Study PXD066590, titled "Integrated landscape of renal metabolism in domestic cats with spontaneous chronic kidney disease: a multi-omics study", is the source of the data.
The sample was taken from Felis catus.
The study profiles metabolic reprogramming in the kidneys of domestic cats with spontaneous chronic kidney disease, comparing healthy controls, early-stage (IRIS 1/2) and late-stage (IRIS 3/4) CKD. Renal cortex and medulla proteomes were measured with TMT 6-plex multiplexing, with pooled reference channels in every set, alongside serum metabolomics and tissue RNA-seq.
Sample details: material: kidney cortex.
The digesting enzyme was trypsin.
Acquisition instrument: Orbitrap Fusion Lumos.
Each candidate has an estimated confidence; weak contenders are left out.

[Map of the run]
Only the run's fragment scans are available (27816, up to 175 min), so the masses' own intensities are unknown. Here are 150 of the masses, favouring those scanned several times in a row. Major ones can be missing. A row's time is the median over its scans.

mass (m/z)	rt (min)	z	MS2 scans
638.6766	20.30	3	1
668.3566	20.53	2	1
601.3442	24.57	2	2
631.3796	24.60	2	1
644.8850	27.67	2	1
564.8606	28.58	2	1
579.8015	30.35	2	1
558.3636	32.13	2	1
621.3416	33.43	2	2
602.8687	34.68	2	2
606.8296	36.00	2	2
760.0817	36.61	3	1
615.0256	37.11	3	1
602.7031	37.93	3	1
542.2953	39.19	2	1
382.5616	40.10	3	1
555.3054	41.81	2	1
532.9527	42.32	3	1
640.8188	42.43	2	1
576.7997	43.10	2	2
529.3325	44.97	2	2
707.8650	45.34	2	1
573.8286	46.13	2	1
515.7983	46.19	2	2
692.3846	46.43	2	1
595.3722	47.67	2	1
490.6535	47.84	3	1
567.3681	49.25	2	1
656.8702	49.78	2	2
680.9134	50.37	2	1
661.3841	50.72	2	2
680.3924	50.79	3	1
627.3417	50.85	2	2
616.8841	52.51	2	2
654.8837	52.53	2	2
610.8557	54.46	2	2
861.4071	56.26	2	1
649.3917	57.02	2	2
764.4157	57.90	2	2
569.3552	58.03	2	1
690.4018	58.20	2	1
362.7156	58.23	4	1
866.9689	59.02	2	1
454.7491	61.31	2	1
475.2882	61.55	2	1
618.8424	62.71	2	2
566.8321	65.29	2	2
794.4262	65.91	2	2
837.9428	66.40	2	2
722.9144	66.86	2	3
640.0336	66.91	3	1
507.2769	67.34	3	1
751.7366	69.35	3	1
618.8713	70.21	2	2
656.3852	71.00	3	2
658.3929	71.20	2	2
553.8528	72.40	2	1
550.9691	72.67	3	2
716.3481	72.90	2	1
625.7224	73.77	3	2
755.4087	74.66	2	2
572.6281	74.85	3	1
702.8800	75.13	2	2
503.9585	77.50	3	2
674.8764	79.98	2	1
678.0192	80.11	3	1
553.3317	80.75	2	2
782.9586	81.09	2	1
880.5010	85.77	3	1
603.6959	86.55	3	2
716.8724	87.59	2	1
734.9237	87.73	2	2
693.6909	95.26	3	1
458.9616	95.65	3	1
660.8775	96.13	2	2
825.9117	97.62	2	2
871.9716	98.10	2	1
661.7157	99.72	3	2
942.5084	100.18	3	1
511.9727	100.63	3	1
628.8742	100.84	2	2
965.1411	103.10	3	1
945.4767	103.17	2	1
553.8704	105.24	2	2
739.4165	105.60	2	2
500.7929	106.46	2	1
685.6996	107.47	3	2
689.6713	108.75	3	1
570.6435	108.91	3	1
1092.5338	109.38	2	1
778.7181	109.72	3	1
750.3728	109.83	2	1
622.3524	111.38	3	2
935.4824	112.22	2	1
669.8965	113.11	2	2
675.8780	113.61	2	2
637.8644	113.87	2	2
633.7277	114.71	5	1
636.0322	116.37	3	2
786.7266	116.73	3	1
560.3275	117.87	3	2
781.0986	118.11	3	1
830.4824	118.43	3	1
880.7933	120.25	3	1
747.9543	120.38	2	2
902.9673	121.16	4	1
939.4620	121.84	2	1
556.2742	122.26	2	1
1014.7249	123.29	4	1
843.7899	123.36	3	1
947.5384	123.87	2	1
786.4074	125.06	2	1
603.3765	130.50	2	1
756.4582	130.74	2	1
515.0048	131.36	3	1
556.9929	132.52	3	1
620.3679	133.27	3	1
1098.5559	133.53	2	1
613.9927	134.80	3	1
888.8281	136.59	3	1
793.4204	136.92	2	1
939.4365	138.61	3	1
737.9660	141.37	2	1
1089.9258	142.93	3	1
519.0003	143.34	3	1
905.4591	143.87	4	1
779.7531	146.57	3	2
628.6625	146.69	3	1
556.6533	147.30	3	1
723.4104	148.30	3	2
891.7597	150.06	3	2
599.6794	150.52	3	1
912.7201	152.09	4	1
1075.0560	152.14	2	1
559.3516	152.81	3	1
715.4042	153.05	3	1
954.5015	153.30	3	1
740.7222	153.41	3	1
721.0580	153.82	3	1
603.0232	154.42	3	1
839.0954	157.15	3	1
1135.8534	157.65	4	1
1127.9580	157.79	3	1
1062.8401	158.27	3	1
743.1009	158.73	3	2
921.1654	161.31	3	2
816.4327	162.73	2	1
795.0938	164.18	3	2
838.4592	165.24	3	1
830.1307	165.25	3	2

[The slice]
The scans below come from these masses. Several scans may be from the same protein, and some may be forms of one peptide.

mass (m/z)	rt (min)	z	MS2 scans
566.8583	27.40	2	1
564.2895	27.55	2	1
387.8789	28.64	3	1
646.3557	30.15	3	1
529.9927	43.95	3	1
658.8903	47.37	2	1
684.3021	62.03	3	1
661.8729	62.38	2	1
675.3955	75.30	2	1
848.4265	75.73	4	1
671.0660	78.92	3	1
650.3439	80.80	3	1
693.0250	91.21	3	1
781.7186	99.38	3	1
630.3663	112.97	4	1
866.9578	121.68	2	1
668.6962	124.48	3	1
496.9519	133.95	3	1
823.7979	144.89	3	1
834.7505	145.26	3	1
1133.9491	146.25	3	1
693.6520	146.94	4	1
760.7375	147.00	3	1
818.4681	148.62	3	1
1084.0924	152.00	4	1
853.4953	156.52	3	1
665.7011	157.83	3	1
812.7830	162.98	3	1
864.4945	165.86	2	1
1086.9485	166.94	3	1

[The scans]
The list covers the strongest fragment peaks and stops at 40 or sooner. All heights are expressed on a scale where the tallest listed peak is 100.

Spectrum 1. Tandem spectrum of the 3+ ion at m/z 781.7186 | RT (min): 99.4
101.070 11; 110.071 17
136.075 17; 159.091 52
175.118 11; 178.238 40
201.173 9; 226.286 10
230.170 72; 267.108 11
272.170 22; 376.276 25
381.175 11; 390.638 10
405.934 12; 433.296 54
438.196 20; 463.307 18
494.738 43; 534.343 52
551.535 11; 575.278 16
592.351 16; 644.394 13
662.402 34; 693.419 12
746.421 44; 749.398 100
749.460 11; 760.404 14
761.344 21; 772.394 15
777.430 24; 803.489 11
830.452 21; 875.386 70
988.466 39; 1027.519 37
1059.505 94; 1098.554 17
Top hit: [TMT6plex]-GQC[Carbamidomethyl]GENLAWASYDQTGK[TMT6plex] (99%)
From: GLI pathosis related 2 (GLIPR2, A0ABI7WW33)
Explained peaks: imm(Q) 101.070, imm(Y) 136.075, imm(W) 159.091, cleaved tag 230.170, y1 376.276, y2 433.296, y3 534.343, b3 575.278, y4-H2O 644.394, y4 662.402, y5-NH3 760.404, b5 761.344, y5 777.430, b6 875.386, b7 988.466, y7 1027.519, b8 1059.505, y8 1098.554

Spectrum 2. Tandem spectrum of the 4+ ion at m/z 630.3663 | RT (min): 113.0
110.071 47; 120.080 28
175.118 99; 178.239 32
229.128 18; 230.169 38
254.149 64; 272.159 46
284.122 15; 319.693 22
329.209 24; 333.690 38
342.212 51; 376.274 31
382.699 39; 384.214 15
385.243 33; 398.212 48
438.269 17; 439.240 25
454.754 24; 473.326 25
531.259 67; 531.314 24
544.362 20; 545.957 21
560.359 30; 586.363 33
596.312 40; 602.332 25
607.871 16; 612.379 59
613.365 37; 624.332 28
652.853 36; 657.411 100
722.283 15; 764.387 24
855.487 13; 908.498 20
Top hit: [TMT6plex]-LEGHELPADLPPHLIPPSK[TMT6plex] (99%)
From: EH domain-containing protein 1 (MAP4K2, A0ABI8AQW1)
Explained peaks: imm(H) 110.071, cleaved tag 230.169, int PAD 284.122, y4(2+) 329.209, b4(2+) 333.690, y1 376.274, b5(2+) 398.212, b6(2+) 454.754, b13(3+) 545.957, y3 560.359, b9(2+) 596.312, y9(2+) 607.871, b10(2+) 652.853, y4 657.411, b6 908.498

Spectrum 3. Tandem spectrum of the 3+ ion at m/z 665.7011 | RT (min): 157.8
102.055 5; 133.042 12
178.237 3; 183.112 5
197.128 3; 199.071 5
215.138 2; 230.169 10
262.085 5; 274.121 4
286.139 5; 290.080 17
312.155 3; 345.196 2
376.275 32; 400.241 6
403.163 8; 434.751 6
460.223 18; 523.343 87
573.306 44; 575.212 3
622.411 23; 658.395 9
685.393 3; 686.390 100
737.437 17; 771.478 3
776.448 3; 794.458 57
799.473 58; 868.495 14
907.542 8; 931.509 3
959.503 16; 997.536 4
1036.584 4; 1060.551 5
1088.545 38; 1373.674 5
Top hit: [TMT6plex]-DDLIIC[Carbamidomethyl]EIGDVFK[TMT6plex] (99%)
From: POTRA domain-containing protein (SAMM50, A0ABI7YF38)
Explained peaks: imm(E) 102.055, imm(C(cam)) 133.042, cleaved tag 230.169, int C[Carbamidomethyl]E-CO 262.085, int IC[Carbamidomethyl] 274.121, int IGD 286.139, int C[Carbamidomethyl]E 290.080, b1 345.196, y1 376.275, int IC[Carbamidomethyl]E 403.163, b2 460.223, y2 523.343, b3 573.306, y3 622.411, a4 658.395, b4 686.390, y4 737.437, a5 771.478, y5-H2O 776.448, y5 794.458, b5 799.473, y6 907.542, a6 931.509, b6 959.503, y7 1036.584, a7 1060.551, b7 1088.545, b10 1373.674

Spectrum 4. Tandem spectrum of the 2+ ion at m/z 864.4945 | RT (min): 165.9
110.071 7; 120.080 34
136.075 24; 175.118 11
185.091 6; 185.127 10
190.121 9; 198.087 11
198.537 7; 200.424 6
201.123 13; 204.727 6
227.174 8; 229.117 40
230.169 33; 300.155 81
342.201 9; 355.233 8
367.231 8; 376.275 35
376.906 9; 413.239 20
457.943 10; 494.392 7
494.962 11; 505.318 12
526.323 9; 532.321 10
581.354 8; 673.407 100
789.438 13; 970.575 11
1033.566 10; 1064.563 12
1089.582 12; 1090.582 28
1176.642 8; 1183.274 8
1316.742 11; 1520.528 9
Top hit: DLAILLGMLDPAEK[TMT6plex] (99%)
From: Peroxiredoxin-6 (PRDX6, A0ABI7WE97)
Explained peaks: int LA 185.127, a2 201.123, int IL 227.174, b2 229.117, cleaved tag 230.169, b3 300.155, y1 376.275, b4 413.239, y2 505.318, b5 526.323, y4 673.407, y8 1089.582

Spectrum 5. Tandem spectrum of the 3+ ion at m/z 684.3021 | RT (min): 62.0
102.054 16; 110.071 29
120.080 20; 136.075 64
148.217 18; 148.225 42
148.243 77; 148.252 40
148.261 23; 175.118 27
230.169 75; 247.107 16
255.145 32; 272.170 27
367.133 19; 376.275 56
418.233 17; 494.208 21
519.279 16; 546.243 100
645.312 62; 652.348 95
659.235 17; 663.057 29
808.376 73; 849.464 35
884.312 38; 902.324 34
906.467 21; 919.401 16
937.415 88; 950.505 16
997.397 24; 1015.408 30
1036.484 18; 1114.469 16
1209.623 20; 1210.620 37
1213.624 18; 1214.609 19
Top hit: ENYEHNDLVEYVC[Carbamidomethyl]NPR (99%)
From: Sushi domain-containing protein (CFH, A0ABI7ZF47)
Explained peaks: a1 102.054, imm(H) 110.071, imm(Y) 136.075, y1 175.118, y2-NH3 255.145, y2 272.170, int HND 367.133, y4 546.243, y5 645.312, y6 808.376, b7-H2O 884.312, b7 902.324, y7-H2O 919.401, y7 937.415, b8-H2O 997.397, b8 1015.408, y8 1036.484, b9 1114.469

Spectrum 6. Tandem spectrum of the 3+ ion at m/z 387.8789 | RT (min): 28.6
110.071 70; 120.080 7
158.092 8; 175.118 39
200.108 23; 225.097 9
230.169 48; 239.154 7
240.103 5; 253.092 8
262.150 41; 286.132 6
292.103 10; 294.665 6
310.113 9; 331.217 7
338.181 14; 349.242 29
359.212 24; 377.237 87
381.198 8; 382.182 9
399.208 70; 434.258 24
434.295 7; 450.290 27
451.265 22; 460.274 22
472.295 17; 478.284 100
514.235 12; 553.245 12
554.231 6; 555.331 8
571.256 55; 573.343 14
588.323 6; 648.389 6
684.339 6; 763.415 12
Top hit: [TMT6plex]-FTIGDHSR (99%)
From: WD repeat domain 1 (WDR1, A0ABI7ZXA9)
Explained peaks: imm(H) 110.071, imm(F) 120.080, y1-NH3 158.092, y1 175.118, y3(2+) 200.108, int HS 225.097, cleaved tag 230.169, int DH 253.092, y2 262.150, y5(2+) 286.132, int GDH 310.113, a1 349.242, b1 377.237, y3-H2O 381.198, y3-NH3 382.182, y3 399.208, a2 450.290, b2-H2O 460.274, b2 478.284, y4 514.235, y5-H2O 553.245, y5-NH3 554.231, y5 571.256, b4 648.389, y6 684.339, b5 763.415

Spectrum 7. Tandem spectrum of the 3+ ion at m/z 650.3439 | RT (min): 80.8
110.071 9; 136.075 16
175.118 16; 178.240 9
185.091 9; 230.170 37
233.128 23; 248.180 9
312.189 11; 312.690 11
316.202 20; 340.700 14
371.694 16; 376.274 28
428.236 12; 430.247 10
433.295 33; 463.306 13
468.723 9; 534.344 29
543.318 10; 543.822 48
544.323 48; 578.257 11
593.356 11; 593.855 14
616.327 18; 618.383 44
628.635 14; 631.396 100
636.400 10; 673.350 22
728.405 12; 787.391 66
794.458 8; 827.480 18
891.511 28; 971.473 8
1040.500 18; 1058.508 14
Top hit: [TMT6plex]-EAWGNPSSPYPTGK[TMT6plex] (99%)
From: Selenocysteine lyase (SCLY, A0ABI7X0A7)
Explained peaks: imm(Y) 136.075, int PS 185.091, cleaved tag 230.170, y4(2+) 316.202, y1 376.274, b2 430.247, y2 433.295, y3 534.344, b3 616.327, y4 631.396, b4 673.350, b5 787.391, y5 794.458, y6 891.511, b7 971.473, b8-H2O 1040.500, b8 1058.508

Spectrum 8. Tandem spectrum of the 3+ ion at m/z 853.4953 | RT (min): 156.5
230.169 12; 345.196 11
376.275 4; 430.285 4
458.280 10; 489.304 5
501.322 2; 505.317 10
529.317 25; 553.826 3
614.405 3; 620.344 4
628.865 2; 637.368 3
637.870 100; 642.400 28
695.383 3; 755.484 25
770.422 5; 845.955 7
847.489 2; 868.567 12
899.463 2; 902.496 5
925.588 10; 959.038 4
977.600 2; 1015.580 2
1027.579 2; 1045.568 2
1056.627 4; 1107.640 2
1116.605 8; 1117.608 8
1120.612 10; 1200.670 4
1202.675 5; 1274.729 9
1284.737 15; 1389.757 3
Top hit: [TMT6plex]-DLAILLGMLDPAEK[TMT6plex]DEK[TMT6plex] (99%)
From: Peroxiredoxin-6 (PRDX6, A0ABI7WE97)
Explained peaks: cleaved tag 230.169, b1 345.196, y1 376.275, a2 430.285, b2 458.280, y4(2+) 489.304, a3 501.322, y2 505.317, b3 529.317, y5(2+) 553.826, a4 614.405, y3 620.344, y7-H2O(2+) 628.865, y7(2+) 637.870, b4 642.400, y8(2+) 695.383, b5 755.484, int PAEK[TMT6plex]D 770.422, y11(2+) 845.955, precursor-H2O(3+) 847.489, b6 868.567, int PAEK[TMT6plex]DE 899.463, y12(2+) 902.496, b7 925.588, y13(2+) 959.038, y4 977.600, y14(2+) 1015.580, b15(2+) 1027.579, b8 1056.627, y16(2+) 1107.640, y7 1274.729, b10 1284.737, y8 1389.757

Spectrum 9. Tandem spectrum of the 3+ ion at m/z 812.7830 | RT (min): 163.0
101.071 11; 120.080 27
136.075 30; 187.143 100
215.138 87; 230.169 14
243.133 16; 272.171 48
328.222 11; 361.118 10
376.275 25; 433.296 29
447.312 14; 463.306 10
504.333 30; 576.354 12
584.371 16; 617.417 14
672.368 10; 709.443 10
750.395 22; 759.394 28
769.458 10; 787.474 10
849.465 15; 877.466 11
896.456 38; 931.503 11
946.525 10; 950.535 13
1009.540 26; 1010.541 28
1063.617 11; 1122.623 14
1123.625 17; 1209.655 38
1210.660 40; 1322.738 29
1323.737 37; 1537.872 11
Top hit: unassigned

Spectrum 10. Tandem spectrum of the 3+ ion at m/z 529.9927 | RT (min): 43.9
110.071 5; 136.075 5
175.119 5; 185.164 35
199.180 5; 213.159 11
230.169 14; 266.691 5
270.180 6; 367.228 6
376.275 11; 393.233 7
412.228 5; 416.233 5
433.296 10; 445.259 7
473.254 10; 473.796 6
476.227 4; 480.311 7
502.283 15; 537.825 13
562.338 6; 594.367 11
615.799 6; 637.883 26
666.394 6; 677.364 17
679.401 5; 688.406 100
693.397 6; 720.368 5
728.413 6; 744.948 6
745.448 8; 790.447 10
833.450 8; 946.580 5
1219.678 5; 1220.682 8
Top hit: VITSLQLTAEK[TMT6plex]R (99%)
From: Peroxiredoxin-6 (PRDX6, A0ABI7WE97)
Explained peaks: y1 175.119, a2 185.164, b2 213.159, cleaved tag 230.169, y2(2+) 266.691, y6(2+) 473.796, y7(2+) 537.825, y8(2+) 594.367, y9(2+) 637.883, y10-H2O(2+) 679.401, y10(2+) 688.406, y11(2+) 744.948, y11(2+) isotope 745.448, y6 946.580

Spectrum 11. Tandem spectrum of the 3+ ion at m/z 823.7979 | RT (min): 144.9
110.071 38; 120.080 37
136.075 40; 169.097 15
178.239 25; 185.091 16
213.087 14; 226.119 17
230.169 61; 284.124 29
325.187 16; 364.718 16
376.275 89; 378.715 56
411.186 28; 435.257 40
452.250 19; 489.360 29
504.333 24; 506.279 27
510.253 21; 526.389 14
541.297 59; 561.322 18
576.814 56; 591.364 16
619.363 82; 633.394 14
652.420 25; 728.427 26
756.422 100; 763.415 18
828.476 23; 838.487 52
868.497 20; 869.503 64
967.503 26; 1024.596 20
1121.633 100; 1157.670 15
Top hit: [TMT6plex]-EFLHLPDAPVPSVGEYLK[TMT6plex] (99%)
From: Amine oxidase domain-containing protein (PAOX, A0ABI7X9X9)
Explained peaks: imm(H) 110.071, imm(F) 120.080, imm(Y) 136.075, int AP 169.097, int PS 185.091, int PD 213.087, cleaved tag 230.169, int PDA 284.124, y1 376.275, b4(2+) 378.715, b5(2+) 435.257, y2 489.360, b2 506.279, b7(2+) 541.297, y8(2+) 561.322, b8(2+) 576.814, a3 591.364, b3 619.363, y3 652.420, a4 728.427, b4 756.422, y5 838.487, b5 869.503, y7 1024.596, y8 1121.633

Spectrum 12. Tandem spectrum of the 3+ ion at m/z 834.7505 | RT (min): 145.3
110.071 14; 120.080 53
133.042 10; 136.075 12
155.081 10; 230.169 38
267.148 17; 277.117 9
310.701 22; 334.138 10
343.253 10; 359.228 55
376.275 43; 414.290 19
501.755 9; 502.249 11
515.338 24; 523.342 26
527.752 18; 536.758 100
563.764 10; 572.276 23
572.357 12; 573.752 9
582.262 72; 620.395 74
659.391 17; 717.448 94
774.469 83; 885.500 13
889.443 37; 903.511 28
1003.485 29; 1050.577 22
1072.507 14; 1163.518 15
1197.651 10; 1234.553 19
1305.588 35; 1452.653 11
Top hit: [TMT6plex]-LATGSDDNC[Carbamidomethyl]AAFFEGPPFK[TMT6plex] (99%)
From: WD repeat domain 1 (WDR1, A0ABI7ZXA9)
Explained peaks: imm(F) 120.080, imm(C(cam)) 133.042, int GP 155.081, cleaved tag 230.169, int FE 277.117, y3(2+) 310.701, int FEG 334.138, b1 343.253, y4(2+) 359.228, y1 376.275, b2 414.290, b3 515.338, y2 523.342, b4 572.357, y3 620.395, b5 659.391, y4 717.448, y5 774.469, y6-H2O 885.500, b7 889.443, y6 903.511, b8 1003.485, y7 1050.577, b9 1163.518, y8 1197.651, b10 1234.553, b11 1305.588, b12 1452.653

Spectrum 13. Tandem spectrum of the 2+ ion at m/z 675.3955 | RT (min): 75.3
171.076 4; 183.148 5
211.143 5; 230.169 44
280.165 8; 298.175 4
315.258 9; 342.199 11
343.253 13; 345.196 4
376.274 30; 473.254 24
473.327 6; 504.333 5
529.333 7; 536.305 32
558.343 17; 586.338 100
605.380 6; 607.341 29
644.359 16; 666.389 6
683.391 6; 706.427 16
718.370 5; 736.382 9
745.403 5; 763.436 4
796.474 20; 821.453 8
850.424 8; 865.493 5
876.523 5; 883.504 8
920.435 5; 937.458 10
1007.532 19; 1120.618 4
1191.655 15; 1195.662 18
Top hit: [TMT6plex]-IWDTTQK[TMT6plex] (99%)
From: WD repeat domain 1 (WDR1, A0ABI7ZXA9)
Explained peaks: cleaved tag 230.169, a1 315.258, b1 343.253, y1 376.274, y2 504.333, b2 529.333, y3 605.380, b3 644.359, precursor-H2O(2+) 666.389, y4 706.427, b4 745.403, y5 821.453, y6 1007.532

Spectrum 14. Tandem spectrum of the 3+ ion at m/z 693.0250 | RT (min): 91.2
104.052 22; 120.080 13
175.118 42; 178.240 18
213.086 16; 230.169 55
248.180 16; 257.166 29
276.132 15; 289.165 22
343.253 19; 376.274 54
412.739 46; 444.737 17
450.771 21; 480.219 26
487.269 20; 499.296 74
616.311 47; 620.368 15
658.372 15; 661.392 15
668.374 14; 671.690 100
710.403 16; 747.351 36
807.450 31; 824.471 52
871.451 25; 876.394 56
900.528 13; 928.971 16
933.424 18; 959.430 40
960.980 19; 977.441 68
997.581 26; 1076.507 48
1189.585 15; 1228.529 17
Top hit: [TMT6plex]-GAEEMETVIPVDVM[Oxidation]RR (99%)
From: DJ-1/PfpI domain-containing protein (PARK7, A0ABI7ZWL6)
Explained peaks: imm(M) 104.052, y1 175.118, cleaved tag 230.169, y4-CH4SO(2+) 257.166, y4(2+) 289.165, y7-CH4SO(2+) 412.739, y7(2+) 444.737, b3 487.269, b4 616.311, precursor-CH4SO(3+) 671.690, b5 747.351, y7-CH4SO 824.471, b6 876.394, b7-H2O 959.430, b7 977.441, b8 1076.507, b9 1189.585

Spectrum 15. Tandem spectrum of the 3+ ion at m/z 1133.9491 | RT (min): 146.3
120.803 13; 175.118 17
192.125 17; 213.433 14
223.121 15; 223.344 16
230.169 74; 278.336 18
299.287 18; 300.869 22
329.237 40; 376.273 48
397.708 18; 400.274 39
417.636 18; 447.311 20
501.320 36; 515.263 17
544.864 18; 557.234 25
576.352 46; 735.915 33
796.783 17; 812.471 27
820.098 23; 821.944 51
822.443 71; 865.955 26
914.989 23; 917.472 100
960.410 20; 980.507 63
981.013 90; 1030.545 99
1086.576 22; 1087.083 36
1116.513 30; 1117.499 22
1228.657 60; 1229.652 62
Top hit: [TMT6plex]-VATPVDWK[TMT6plex]DGDSVMVLPTIPEDEAK[TMT6plex] (99%)
From: Peroxiredoxin-6 (PRDX6, A0ABI7WE97)
Explained peaks: cleaved tag 230.169, b1 329.237, y1 376.273, b2 400.274, y2 447.311, b3 501.320, y3 576.352, b9(2+) 735.915, b6 812.471, b11(2+) 821.944, b11(2+) isotope 822.443, b13(2+) 914.989, y6 917.472, b14(2+) 980.507, b14(2+) isotope 981.013, y7 1030.545, b16(2+) 1086.576, b16(2+) isotope 1087.083, y9 1228.657, y9 isotope 1229.652

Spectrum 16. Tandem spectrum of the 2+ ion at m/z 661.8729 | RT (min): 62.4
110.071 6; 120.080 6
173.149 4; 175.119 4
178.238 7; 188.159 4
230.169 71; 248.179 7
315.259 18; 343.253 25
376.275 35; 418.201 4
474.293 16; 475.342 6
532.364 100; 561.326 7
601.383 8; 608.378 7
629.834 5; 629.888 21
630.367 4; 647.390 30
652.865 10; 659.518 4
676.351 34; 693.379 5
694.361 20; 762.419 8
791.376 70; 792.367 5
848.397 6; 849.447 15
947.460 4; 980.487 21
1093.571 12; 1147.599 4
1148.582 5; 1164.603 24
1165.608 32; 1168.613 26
Top hit: [TMT6plex]-LMSDN[Deamidated]GVK[TMT6plex] (99%)
From: Succinate--CoA ligase [GDP-forming] subunit beta, mitochondrial (SUCLG2, A0ABI7W7C0)
Explained peaks: cleaved tag 230.169, a1 315.259, b1 343.253, y1 376.275, b2 474.293, y2 475.342, y3 532.364, b3 561.326, y4-NH3 630.367, y4 647.390, precursor-H2O(2+) 652.865, b4 676.351, y5 762.419, b5 791.376, b6 848.397, y6 849.447, b7 947.460, y7 980.487

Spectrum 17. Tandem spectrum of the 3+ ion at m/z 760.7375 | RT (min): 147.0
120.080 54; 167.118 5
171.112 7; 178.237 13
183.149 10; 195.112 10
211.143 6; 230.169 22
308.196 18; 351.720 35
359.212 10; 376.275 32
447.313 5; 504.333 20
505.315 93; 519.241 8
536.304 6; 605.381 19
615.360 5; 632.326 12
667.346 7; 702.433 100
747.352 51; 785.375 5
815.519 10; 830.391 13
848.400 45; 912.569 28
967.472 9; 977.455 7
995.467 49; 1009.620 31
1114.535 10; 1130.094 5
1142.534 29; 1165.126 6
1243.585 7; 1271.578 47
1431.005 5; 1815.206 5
Top hit: [TMT6plex]-EC[Carbamidomethyl]LDTFFEPPLPTQK[TMT6plex] (99%)
From: Amine oxidase domain-containing protein (PAOX, A0ABI7X9X9)
Explained peaks: imm(F) 120.080, int PP-CO 167.118, int PL-CO 183.149, int PP 195.112, int PL 211.143, cleaved tag 230.169, int PPL 308.196, y4(2+) 351.720, b1 359.212, y1 376.275, y2 504.333, y7(2+) 505.315, b2 519.241, y3 605.381, b3 632.326, y4 702.433, b4 747.352, y5 815.519, b5-H2O 830.391, b5 848.400, y6 912.569, a6 967.472, b6-H2O 977.455, b6 995.467, y7 1009.620, a7 1114.535, b7 1142.534, a8 1243.585, b8 1271.578

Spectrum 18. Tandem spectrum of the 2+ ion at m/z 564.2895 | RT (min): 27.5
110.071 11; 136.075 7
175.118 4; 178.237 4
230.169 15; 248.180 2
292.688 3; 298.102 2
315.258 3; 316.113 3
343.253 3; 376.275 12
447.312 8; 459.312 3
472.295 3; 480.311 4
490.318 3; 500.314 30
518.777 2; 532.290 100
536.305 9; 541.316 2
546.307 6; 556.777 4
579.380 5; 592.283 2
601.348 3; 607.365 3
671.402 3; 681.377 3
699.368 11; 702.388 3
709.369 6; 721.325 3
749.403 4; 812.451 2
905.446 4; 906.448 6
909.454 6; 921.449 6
Top hit: [TMT6plex]-IEYGGM[Oxidation]GR (90%)
From: Carboxymethylenebutenolidase homolog (CMBL, A0ABI7ZC23)
Explained peaks: imm(Y) 136.075, y1 175.118, cleaved tag 230.169, a1 315.258, b1 343.253, b2 472.295, precursor-CH4SO(2+) 532.290, y6-CH4SO 592.283, a3 607.365, y7-CH4SO 721.325, b5 749.403

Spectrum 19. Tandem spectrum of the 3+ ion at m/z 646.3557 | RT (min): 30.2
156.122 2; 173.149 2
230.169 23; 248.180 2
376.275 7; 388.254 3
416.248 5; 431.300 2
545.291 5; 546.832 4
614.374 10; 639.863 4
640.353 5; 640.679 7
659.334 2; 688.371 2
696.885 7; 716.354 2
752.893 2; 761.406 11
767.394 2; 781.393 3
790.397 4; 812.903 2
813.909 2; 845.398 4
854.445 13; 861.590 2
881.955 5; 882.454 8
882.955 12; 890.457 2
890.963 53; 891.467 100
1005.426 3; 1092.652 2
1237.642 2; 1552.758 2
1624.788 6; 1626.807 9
Top hit: [TMT6plex]-WENGEC[Carbamidomethyl]AQK[TMT6plex]K[TMT6plex] (99%)
From: Beta-lactoglobulin (LGB, P02754, Bos taurus), a common contaminant
Explained peaks: cleaved tag 230.169, y1 376.275, a1 388.254, b1 416.248, y3(2+) 431.300, b2 545.291, y5(2+) 546.832, y7(2+) 639.863, precursor-H2O(3+) 640.353, precursor-NH3(3+) 640.679, b3 659.334, y8-NH3(2+) 688.371, y8(2+) 696.885, b4 716.354, y9-NH3(2+) 752.893, y9(2+) 761.406, b9(2+) 781.393, b5 845.398, y3 861.590, b6 1005.426, y5 1092.652

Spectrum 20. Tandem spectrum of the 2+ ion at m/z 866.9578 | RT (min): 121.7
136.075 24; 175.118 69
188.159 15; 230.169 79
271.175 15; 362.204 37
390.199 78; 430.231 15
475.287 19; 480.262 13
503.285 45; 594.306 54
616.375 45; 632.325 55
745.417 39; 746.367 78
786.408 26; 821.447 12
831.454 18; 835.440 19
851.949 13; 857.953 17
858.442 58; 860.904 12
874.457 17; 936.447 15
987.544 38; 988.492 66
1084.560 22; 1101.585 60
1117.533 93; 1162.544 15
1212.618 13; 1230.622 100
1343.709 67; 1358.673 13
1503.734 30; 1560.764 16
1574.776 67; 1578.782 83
Top hit: [TMT6plex]-C[Carbamidomethyl]IENLEELQSLR (99%)
From: Protein phosphatase 1 regulatory subunit 7 (PPP1R7, A0ABI7XGP7)
Explained peaks: y1 175.118, cleaved tag 230.169, y2-NH3 271.175, a1 362.204, b1 390.199, a2 475.287, b2 503.285, y5 616.375, b3 632.325, y6 745.417, b4 746.367, precursor-H2O(2+) 857.953, precursor-NH3(2+) 858.442, y7 874.457, y8 987.544, b6 988.492, y9-NH3 1084.560, y9 1101.585, b7 1117.533, b8-H2O 1212.618, b8 1230.622, y11 1343.709, b9 1358.673

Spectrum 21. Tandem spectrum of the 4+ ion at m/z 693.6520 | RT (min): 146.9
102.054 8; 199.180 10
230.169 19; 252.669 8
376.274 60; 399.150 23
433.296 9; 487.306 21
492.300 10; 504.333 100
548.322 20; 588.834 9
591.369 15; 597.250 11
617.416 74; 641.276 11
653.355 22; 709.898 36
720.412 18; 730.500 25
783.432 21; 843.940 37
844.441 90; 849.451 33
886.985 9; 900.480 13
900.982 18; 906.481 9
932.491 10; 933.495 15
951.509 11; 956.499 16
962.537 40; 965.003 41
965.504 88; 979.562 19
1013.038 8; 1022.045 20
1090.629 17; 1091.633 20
Top hit: VYVEELK[TMT6plex]PTPEGDLEILLQK[TMT6plex] (90%)
From: Beta-lactoglobulin (LGB, P02754, Bos taurus), a common contaminant
Explained peaks: imm(E) 102.054, cleaved tag 230.169, y2(2+) 252.669, y1 376.274, int PEGD 399.150, y2-NH3 487.306, y2 504.333, int PTPEGD 597.250, y3 617.416, int PEGDLE 641.276, y4 730.500, b13(2+) 843.940, b14(2+) 900.480, b14(2+) isotope 900.982, b15(2+) 965.003, b15(2+) isotope 965.504, b16-NH3(2+) 1013.038, b7 1090.629, b7 isotope 1091.633

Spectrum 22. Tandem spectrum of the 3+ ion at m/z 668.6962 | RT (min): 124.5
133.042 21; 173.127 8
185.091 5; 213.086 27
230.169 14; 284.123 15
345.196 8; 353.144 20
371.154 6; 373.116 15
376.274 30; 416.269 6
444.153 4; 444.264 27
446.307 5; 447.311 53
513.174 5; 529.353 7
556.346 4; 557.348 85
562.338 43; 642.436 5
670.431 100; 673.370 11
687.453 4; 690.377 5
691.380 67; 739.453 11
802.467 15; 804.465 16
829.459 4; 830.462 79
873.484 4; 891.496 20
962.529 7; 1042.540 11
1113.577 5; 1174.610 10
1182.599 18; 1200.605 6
Top hit: [TMT6plex]-DVLIC[Carbamidomethyl]PDASLEDAK[TMT6plex] (99%)
From: DJ-1/PfpI domain-containing protein (PARK7, A0ABI7ZWL6)
Explained peaks: imm(C(cam)) 133.042, int PD-CO 185.091, int PD 213.086, cleaved tag 230.169, int PDA 284.123, b1 345.196, int PDAS 371.154, int C[Carbamidomethyl]PD 373.116, y1 376.274, a2 416.269, int C[Carbamidomethyl]PDA 444.153, b2 444.264, y2 447.311, a3 529.353, b3 557.348, y3 562.338, a4 642.436, b4 670.431, y4-H2O 673.370, y4 691.380, a5 802.467, y5 804.465, b5 830.462, y6-H2O 873.484, y6 891.496, y7 962.529, b7 1042.540, b8 1113.577, y9 1174.610, b9-H2O 1182.599, b9 1200.605

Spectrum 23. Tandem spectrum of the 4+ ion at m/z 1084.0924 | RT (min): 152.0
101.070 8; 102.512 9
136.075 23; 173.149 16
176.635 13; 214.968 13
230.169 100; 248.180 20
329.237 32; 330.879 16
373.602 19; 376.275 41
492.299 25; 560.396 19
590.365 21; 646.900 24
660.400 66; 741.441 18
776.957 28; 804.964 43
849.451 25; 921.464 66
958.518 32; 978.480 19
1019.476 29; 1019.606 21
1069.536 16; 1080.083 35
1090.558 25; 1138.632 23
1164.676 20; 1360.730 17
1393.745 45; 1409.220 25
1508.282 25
Top hit: [TMT6plex]-VYVEELK[TMT6plex]PTPEGDLEILLQK[TMT6plex]WEN[Deamidated]GEC[Carbamidomethyl]AQK[TMT6plex] (85%); else other (15%)
From: Beta-lactoglobulin (LGB, P02754, Bos taurus), a common contaminant
Explained peaks: imm(Q) 101.070, imm(Y) 136.075, cleaved tag 230.169, b1 329.237, y1 376.275, b2 492.299, b7(2+) 660.400, b5 849.451, y6 921.464, b13(2+) 958.518, y14-NH3(2+) 1080.083

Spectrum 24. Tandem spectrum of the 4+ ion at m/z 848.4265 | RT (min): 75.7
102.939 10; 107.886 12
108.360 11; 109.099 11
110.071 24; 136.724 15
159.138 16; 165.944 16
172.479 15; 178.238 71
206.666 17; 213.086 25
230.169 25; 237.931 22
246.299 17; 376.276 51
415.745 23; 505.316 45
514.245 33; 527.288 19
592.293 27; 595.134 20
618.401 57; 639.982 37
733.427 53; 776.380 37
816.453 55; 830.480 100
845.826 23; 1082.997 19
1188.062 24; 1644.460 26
Top hit: [TMT6plex]-SVEAC[Carbamidomethyl]HNVGLLAHDGQVNEDGQPDLEK[TMT6plex] as its M+1 isotope (90%)
From: Cytochrome c oxidase assembly factor 7 (COA7, A0ABI7Z686)
Explained peaks: imm(H) 110.071, int PD 213.086, cleaved tag 230.169, y1 376.276, y5(2+) 415.745, y2 505.316, b7(2+) 514.245, b9(2+) 592.293, y3 618.401, b16(3+) 639.982, y4 733.427, b5 776.380, y5 830.480, b20(2+) 1188.062

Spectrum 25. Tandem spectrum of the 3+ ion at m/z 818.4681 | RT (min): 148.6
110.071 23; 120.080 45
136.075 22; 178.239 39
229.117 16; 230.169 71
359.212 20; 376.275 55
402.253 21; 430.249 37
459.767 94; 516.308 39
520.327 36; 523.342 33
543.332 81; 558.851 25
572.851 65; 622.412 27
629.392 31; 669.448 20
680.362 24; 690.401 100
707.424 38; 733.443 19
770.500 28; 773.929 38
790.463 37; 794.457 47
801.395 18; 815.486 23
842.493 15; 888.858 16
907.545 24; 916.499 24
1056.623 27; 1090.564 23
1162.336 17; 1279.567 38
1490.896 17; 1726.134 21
Against scan 3, the neutral mass is about 458.30 Da heavier. Shared peaks include that scan's y1, y2, y3, y5 and y6.
Top hit: [TMT6plex]-TK[TMT6plex]DDLIIC[Carbamidomethyl]EIGDVFK[TMT6plex] (99%)
From: POTRA domain-containing protein (SAMM50, A0ABI7YF38)
Explained peaks: imm(F) 120.080, cleaved tag 230.169, y1 376.275, b3(2+) 402.253, b4(2+) 459.767, b5(2+) 516.308, y2 523.342, b6(2+) 572.851, y3 622.412, b7(2+) 629.392, b9(2+) 773.929, y5 794.457, y6 907.545, b12(2+) 916.499

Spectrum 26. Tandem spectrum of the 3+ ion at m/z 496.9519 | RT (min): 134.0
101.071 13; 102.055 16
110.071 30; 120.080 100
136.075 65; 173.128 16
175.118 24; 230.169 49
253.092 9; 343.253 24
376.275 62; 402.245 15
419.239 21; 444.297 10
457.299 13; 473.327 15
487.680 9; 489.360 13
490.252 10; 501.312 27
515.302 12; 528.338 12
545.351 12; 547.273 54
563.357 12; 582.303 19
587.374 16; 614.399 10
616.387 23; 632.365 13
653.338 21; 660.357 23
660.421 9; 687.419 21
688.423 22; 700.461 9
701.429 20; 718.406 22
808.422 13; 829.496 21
Top hit: [TMT6plex]-MEGLQSLVNLR (99%)
From: Protein phosphatase 1 regulatory subunit 7 (PPP1R7, A0ABI7XGP7)
Explained peaks: imm(Q) 101.071, imm(E) 102.055, y1 175.118, cleaved tag 230.169, y3 402.245, b2 490.252, y4 501.312, b3 547.273, y5 614.399, a4 632.365, b4 660.357, y6 701.429

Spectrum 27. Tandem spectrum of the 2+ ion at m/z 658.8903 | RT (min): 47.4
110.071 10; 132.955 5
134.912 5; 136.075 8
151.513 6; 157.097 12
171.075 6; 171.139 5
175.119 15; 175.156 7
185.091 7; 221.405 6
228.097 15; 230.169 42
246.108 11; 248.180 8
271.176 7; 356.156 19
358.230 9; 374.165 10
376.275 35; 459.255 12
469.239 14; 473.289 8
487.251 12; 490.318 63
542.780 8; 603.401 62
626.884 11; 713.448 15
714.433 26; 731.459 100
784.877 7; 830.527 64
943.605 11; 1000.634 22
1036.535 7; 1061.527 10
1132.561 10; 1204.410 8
Top hit: TSGAGLVQINK[TMT6plex] (99%)
From: MRH domain-containing protein (M6PR, A0ABI7ZR65)
Explained peaks: b2-H2O 171.075, b3-H2O 228.097, cleaved tag 230.169, b3 246.108, b5-H2O 356.156, b5 374.165, y1 376.275, a6 459.255, b6-H2O 469.239, y2-NH3 473.289, b6 487.251, y2 490.318, y3 603.401, y4-H2O 713.448, y4-NH3 714.433, y4 731.459, y5 830.527, y6 943.605, y7 1000.634

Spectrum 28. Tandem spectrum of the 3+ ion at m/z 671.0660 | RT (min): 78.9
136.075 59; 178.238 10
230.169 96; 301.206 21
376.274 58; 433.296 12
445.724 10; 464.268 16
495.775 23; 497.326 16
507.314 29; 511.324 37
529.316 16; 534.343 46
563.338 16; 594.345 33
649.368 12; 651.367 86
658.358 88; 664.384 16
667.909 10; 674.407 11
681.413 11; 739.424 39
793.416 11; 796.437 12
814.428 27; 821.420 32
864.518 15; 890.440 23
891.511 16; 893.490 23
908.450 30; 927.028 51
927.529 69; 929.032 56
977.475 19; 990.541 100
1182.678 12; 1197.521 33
Top hit: [TMT6plex]-AYVTK[TMT6plex]PPFDTGK[TMT6plex] (99%)
From: Carboxymethylenebutenolidase homolog (CMBL, A0ABI7ZC23)
Explained peaks: imm(Y) 136.075, cleaved tag 230.169, b1 301.206, y1 376.274, y2 433.296, b2 464.268, y7(2+) 495.775, b5(2+) 511.324, y3 534.343, b3 563.338, y4 649.368, b4 664.384, y8(2+) 674.407, b9(2+) 739.424, y5 796.437, y6 893.490, y7 990.541

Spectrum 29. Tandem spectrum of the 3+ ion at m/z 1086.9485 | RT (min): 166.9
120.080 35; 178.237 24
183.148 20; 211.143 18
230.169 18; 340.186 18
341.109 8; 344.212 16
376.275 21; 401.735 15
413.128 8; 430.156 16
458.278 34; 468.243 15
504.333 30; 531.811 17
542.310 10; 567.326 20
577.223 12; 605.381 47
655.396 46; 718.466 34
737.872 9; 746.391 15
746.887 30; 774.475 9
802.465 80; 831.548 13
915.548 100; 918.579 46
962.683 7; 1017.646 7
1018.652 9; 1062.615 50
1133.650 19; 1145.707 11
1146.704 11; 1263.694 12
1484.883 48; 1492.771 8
Top hit: [TMT6plex]-NPTLFIFAENDAVIPLEQVSLLTQK[TMT6plex] (99%)
From: Carboxymethylenebutenolidase homolog (CMBL, A0ABI7ZC23)
Explained peaks: imm(F) 120.080, int IP-CO 183.148, int IP 211.143, cleaved tag 230.169, int PLE 340.186, b1 344.212, y1 376.275, int AEND 430.156, int PLEQ 468.243, y2 504.333, b3 542.310, y3 605.381, b4 655.396, y4 718.466, b5 802.465, y5 831.548, b6 915.548, y6 918.579, y7 1017.646, y7 isotope 1018.652, b7 1062.615, b8 1133.650, y8 1145.707, y8 isotope 1146.704, y11 1484.883

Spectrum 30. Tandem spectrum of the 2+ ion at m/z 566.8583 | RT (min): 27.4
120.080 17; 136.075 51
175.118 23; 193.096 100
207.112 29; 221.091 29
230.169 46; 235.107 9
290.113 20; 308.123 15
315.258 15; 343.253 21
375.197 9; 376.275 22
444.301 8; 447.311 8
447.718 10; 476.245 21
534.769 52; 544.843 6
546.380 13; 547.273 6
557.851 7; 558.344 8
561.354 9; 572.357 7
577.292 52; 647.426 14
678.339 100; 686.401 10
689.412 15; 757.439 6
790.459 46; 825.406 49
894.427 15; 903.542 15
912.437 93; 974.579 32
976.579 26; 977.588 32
Top hit: [TMT6plex]-ITGANAK[TMT6plex] (99%)
From: EH domain-containing protein 1 (MAP4K2, A0ABI8AQW1)
Explained peaks: cleaved tag 230.169, a1 315.258, b1 343.253, y1 376.275, b2 444.301, y2 447.311, precursor-H2O(2+) 557.851, precursor-NH3(2+) 558.344, y3 561.354, b4 572.357, b5 686.401, y5 689.412, b6 757.439, y6 790.459

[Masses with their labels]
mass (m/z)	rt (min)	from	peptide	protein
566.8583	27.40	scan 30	[TMT6plex]-ITGANAK[TMT6plex]	MAP4K2
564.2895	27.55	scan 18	[TMT6plex]-IEYGGM[Oxidation]GR	CMBL
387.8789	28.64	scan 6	[TMT6plex]-FTIGDHSR	WDR1
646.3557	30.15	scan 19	[TMT6plex]-WENGEC[Carbamidomethyl]AQK[TMT6plex]K[TMT6plex]	LGB of Bos taurus, a contaminant
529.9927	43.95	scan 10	VITSLQLTAEK[TMT6plex]R	PRDX6
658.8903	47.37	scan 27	TSGAGLVQINK[TMT6plex]	M6PR
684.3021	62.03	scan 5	ENYEHNDLVEYVC[Carbamidomethyl]NPR	CFH
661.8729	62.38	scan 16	[TMT6plex]-LMSDN[Deamidated]GVK[TMT6plex]	SUCLG2
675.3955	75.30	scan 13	[TMT6plex]-IWDTTQK[TMT6plex]	WDR1
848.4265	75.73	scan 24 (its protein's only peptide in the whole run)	[TMT6plex]-SVEAC[Carbamidomethyl]HNVGLLAHDGQVNEDGQPDLEK[TMT6plex] as its M+1 isotope	COA7 (rests on one peptide)
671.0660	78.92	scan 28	[TMT6plex]-AYVTK[TMT6plex]PPFDTGK[TMT6plex]	CMBL
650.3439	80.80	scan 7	[TMT6plex]-EAWGNPSSPYPTGK[TMT6plex]	SCLY
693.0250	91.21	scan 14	[TMT6plex]-GAEEMETVIPVDVM[Oxidation]RR	PARK7
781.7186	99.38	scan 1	[TMT6plex]-GQC[Carbamidomethyl]GENLAWASYDQTGK[TMT6plex]	GLIPR2
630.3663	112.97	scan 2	[TMT6plex]-LEGHELPADLPPHLIPPSK[TMT6plex]	MAP4K2
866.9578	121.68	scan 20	[TMT6plex]-C[Carbamidomethyl]IENLEELQSLR	PPP1R7
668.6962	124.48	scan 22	[TMT6plex]-DVLIC[Carbamidomethyl]PDASLEDAK[TMT6plex]	PARK7
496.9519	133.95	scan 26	[TMT6plex]-MEGLQSLVNLR	PPP1R7
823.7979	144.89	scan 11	[TMT6plex]-EFLHLPDAPVPSVGEYLK[TMT6plex]	PAOX
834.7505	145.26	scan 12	[TMT6plex]-LATGSDDNC[Carbamidomethyl]AAFFEGPPFK[TMT6plex]	WDR1
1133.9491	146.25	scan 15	[TMT6plex]-VATPVDWK[TMT6plex]DGDSVMVLPTIPEDEAK[TMT6plex]	PRDX6
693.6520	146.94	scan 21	VYVEELK[TMT6plex]PTPEGDLEILLQK[TMT6plex]	LGB of Bos taurus, a contaminant
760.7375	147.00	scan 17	[TMT6plex]-EC[Carbamidomethyl]LDTFFEPPLPTQK[TMT6plex]	PAOX
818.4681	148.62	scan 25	[TMT6plex]-TK[TMT6plex]DDLIIC[Carbamidomethyl]EIGDVFK[TMT6plex]	SAMM50
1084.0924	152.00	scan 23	[TMT6plex]-VYVEELK[TMT6plex]PTPEGDLEILLQK[TMT6plex]WEN[Deamidated]GEC[Carbamidomethyl]AQK[TMT6plex]	LGB of Bos taurus, a contaminant
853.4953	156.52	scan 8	[TMT6plex]-DLAILLGMLDPAEK[TMT6plex]DEK[TMT6plex]	PRDX6
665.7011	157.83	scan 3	[TMT6plex]-DDLIIC[Carbamidomethyl]EIGDVFK[TMT6plex]	SAMM50
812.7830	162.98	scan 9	unknown	-
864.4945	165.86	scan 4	DLAILLGMLDPAEK[TMT6plex]	PRDX6
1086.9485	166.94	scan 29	[TMT6plex]-NPTLFIFAENDAVIPLEQVSLLTQK[TMT6plex]	CMBL

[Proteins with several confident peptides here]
- Scans 2 and 30: 2 peptides of EH domain-containing protein 1 (MAP4K2, A0ABI8AQW1). These scans cover residues 476-482 and 526-544 of its 548 residues.
- Scans 3 and 25: 2 peptides of POTRA domain-containing protein (SAMM50, A0ABI7YF38). These scans cover residues 58-72 of its 469 residues.
- Scans 4, 8, 10 and 15: 4 peptides of Peroxiredoxin-6 (PRDX6, A0ABI7WE97). These scans cover residues 131-147 and 185-221 of its 246 residues.
- Scans 6, 12 and 13: 3 peptides of WD repeat domain 1 (WDR1, A0ABI7ZXA9). These scans cover residues 84-90, 162-180 and 183-190 of its 606 residues.
- Scans 11 and 17: 2 peptides of Amine oxidase domain-containing protein (PAOX, A0ABI7X9X9). These scans cover residues 144-161 and 295-309 of its 510 residues.
- Scans 14 and 22: 2 peptides of DJ-1/PfpI domain-containing protein (PARK7, A0ABI7ZWL6). These scans cover residues 13-28 and 49-62 of its 169 residues.
- Scans 18, 28 and 29: 3 peptides of Carboxymethylenebutenolidase homolog (CMBL, A0ABI7ZC23). These scans cover residues 16-23, 32-43 and 169-193 of its 245 residues.
- Scans 19, 21 and 23: 3 peptides of Beta-lactoglobulin (LGB, P02754, Bos taurus), a common contaminant. These scans cover residues 57-86 of its 178 residues.
- Scans 20 and 26: 2 peptides of Protein phosphatase 1 regulatory subunit 7 (PPP1R7, A0ABI7XGP7). These scans cover residues 106-117 and 239-249 of its 354 residues.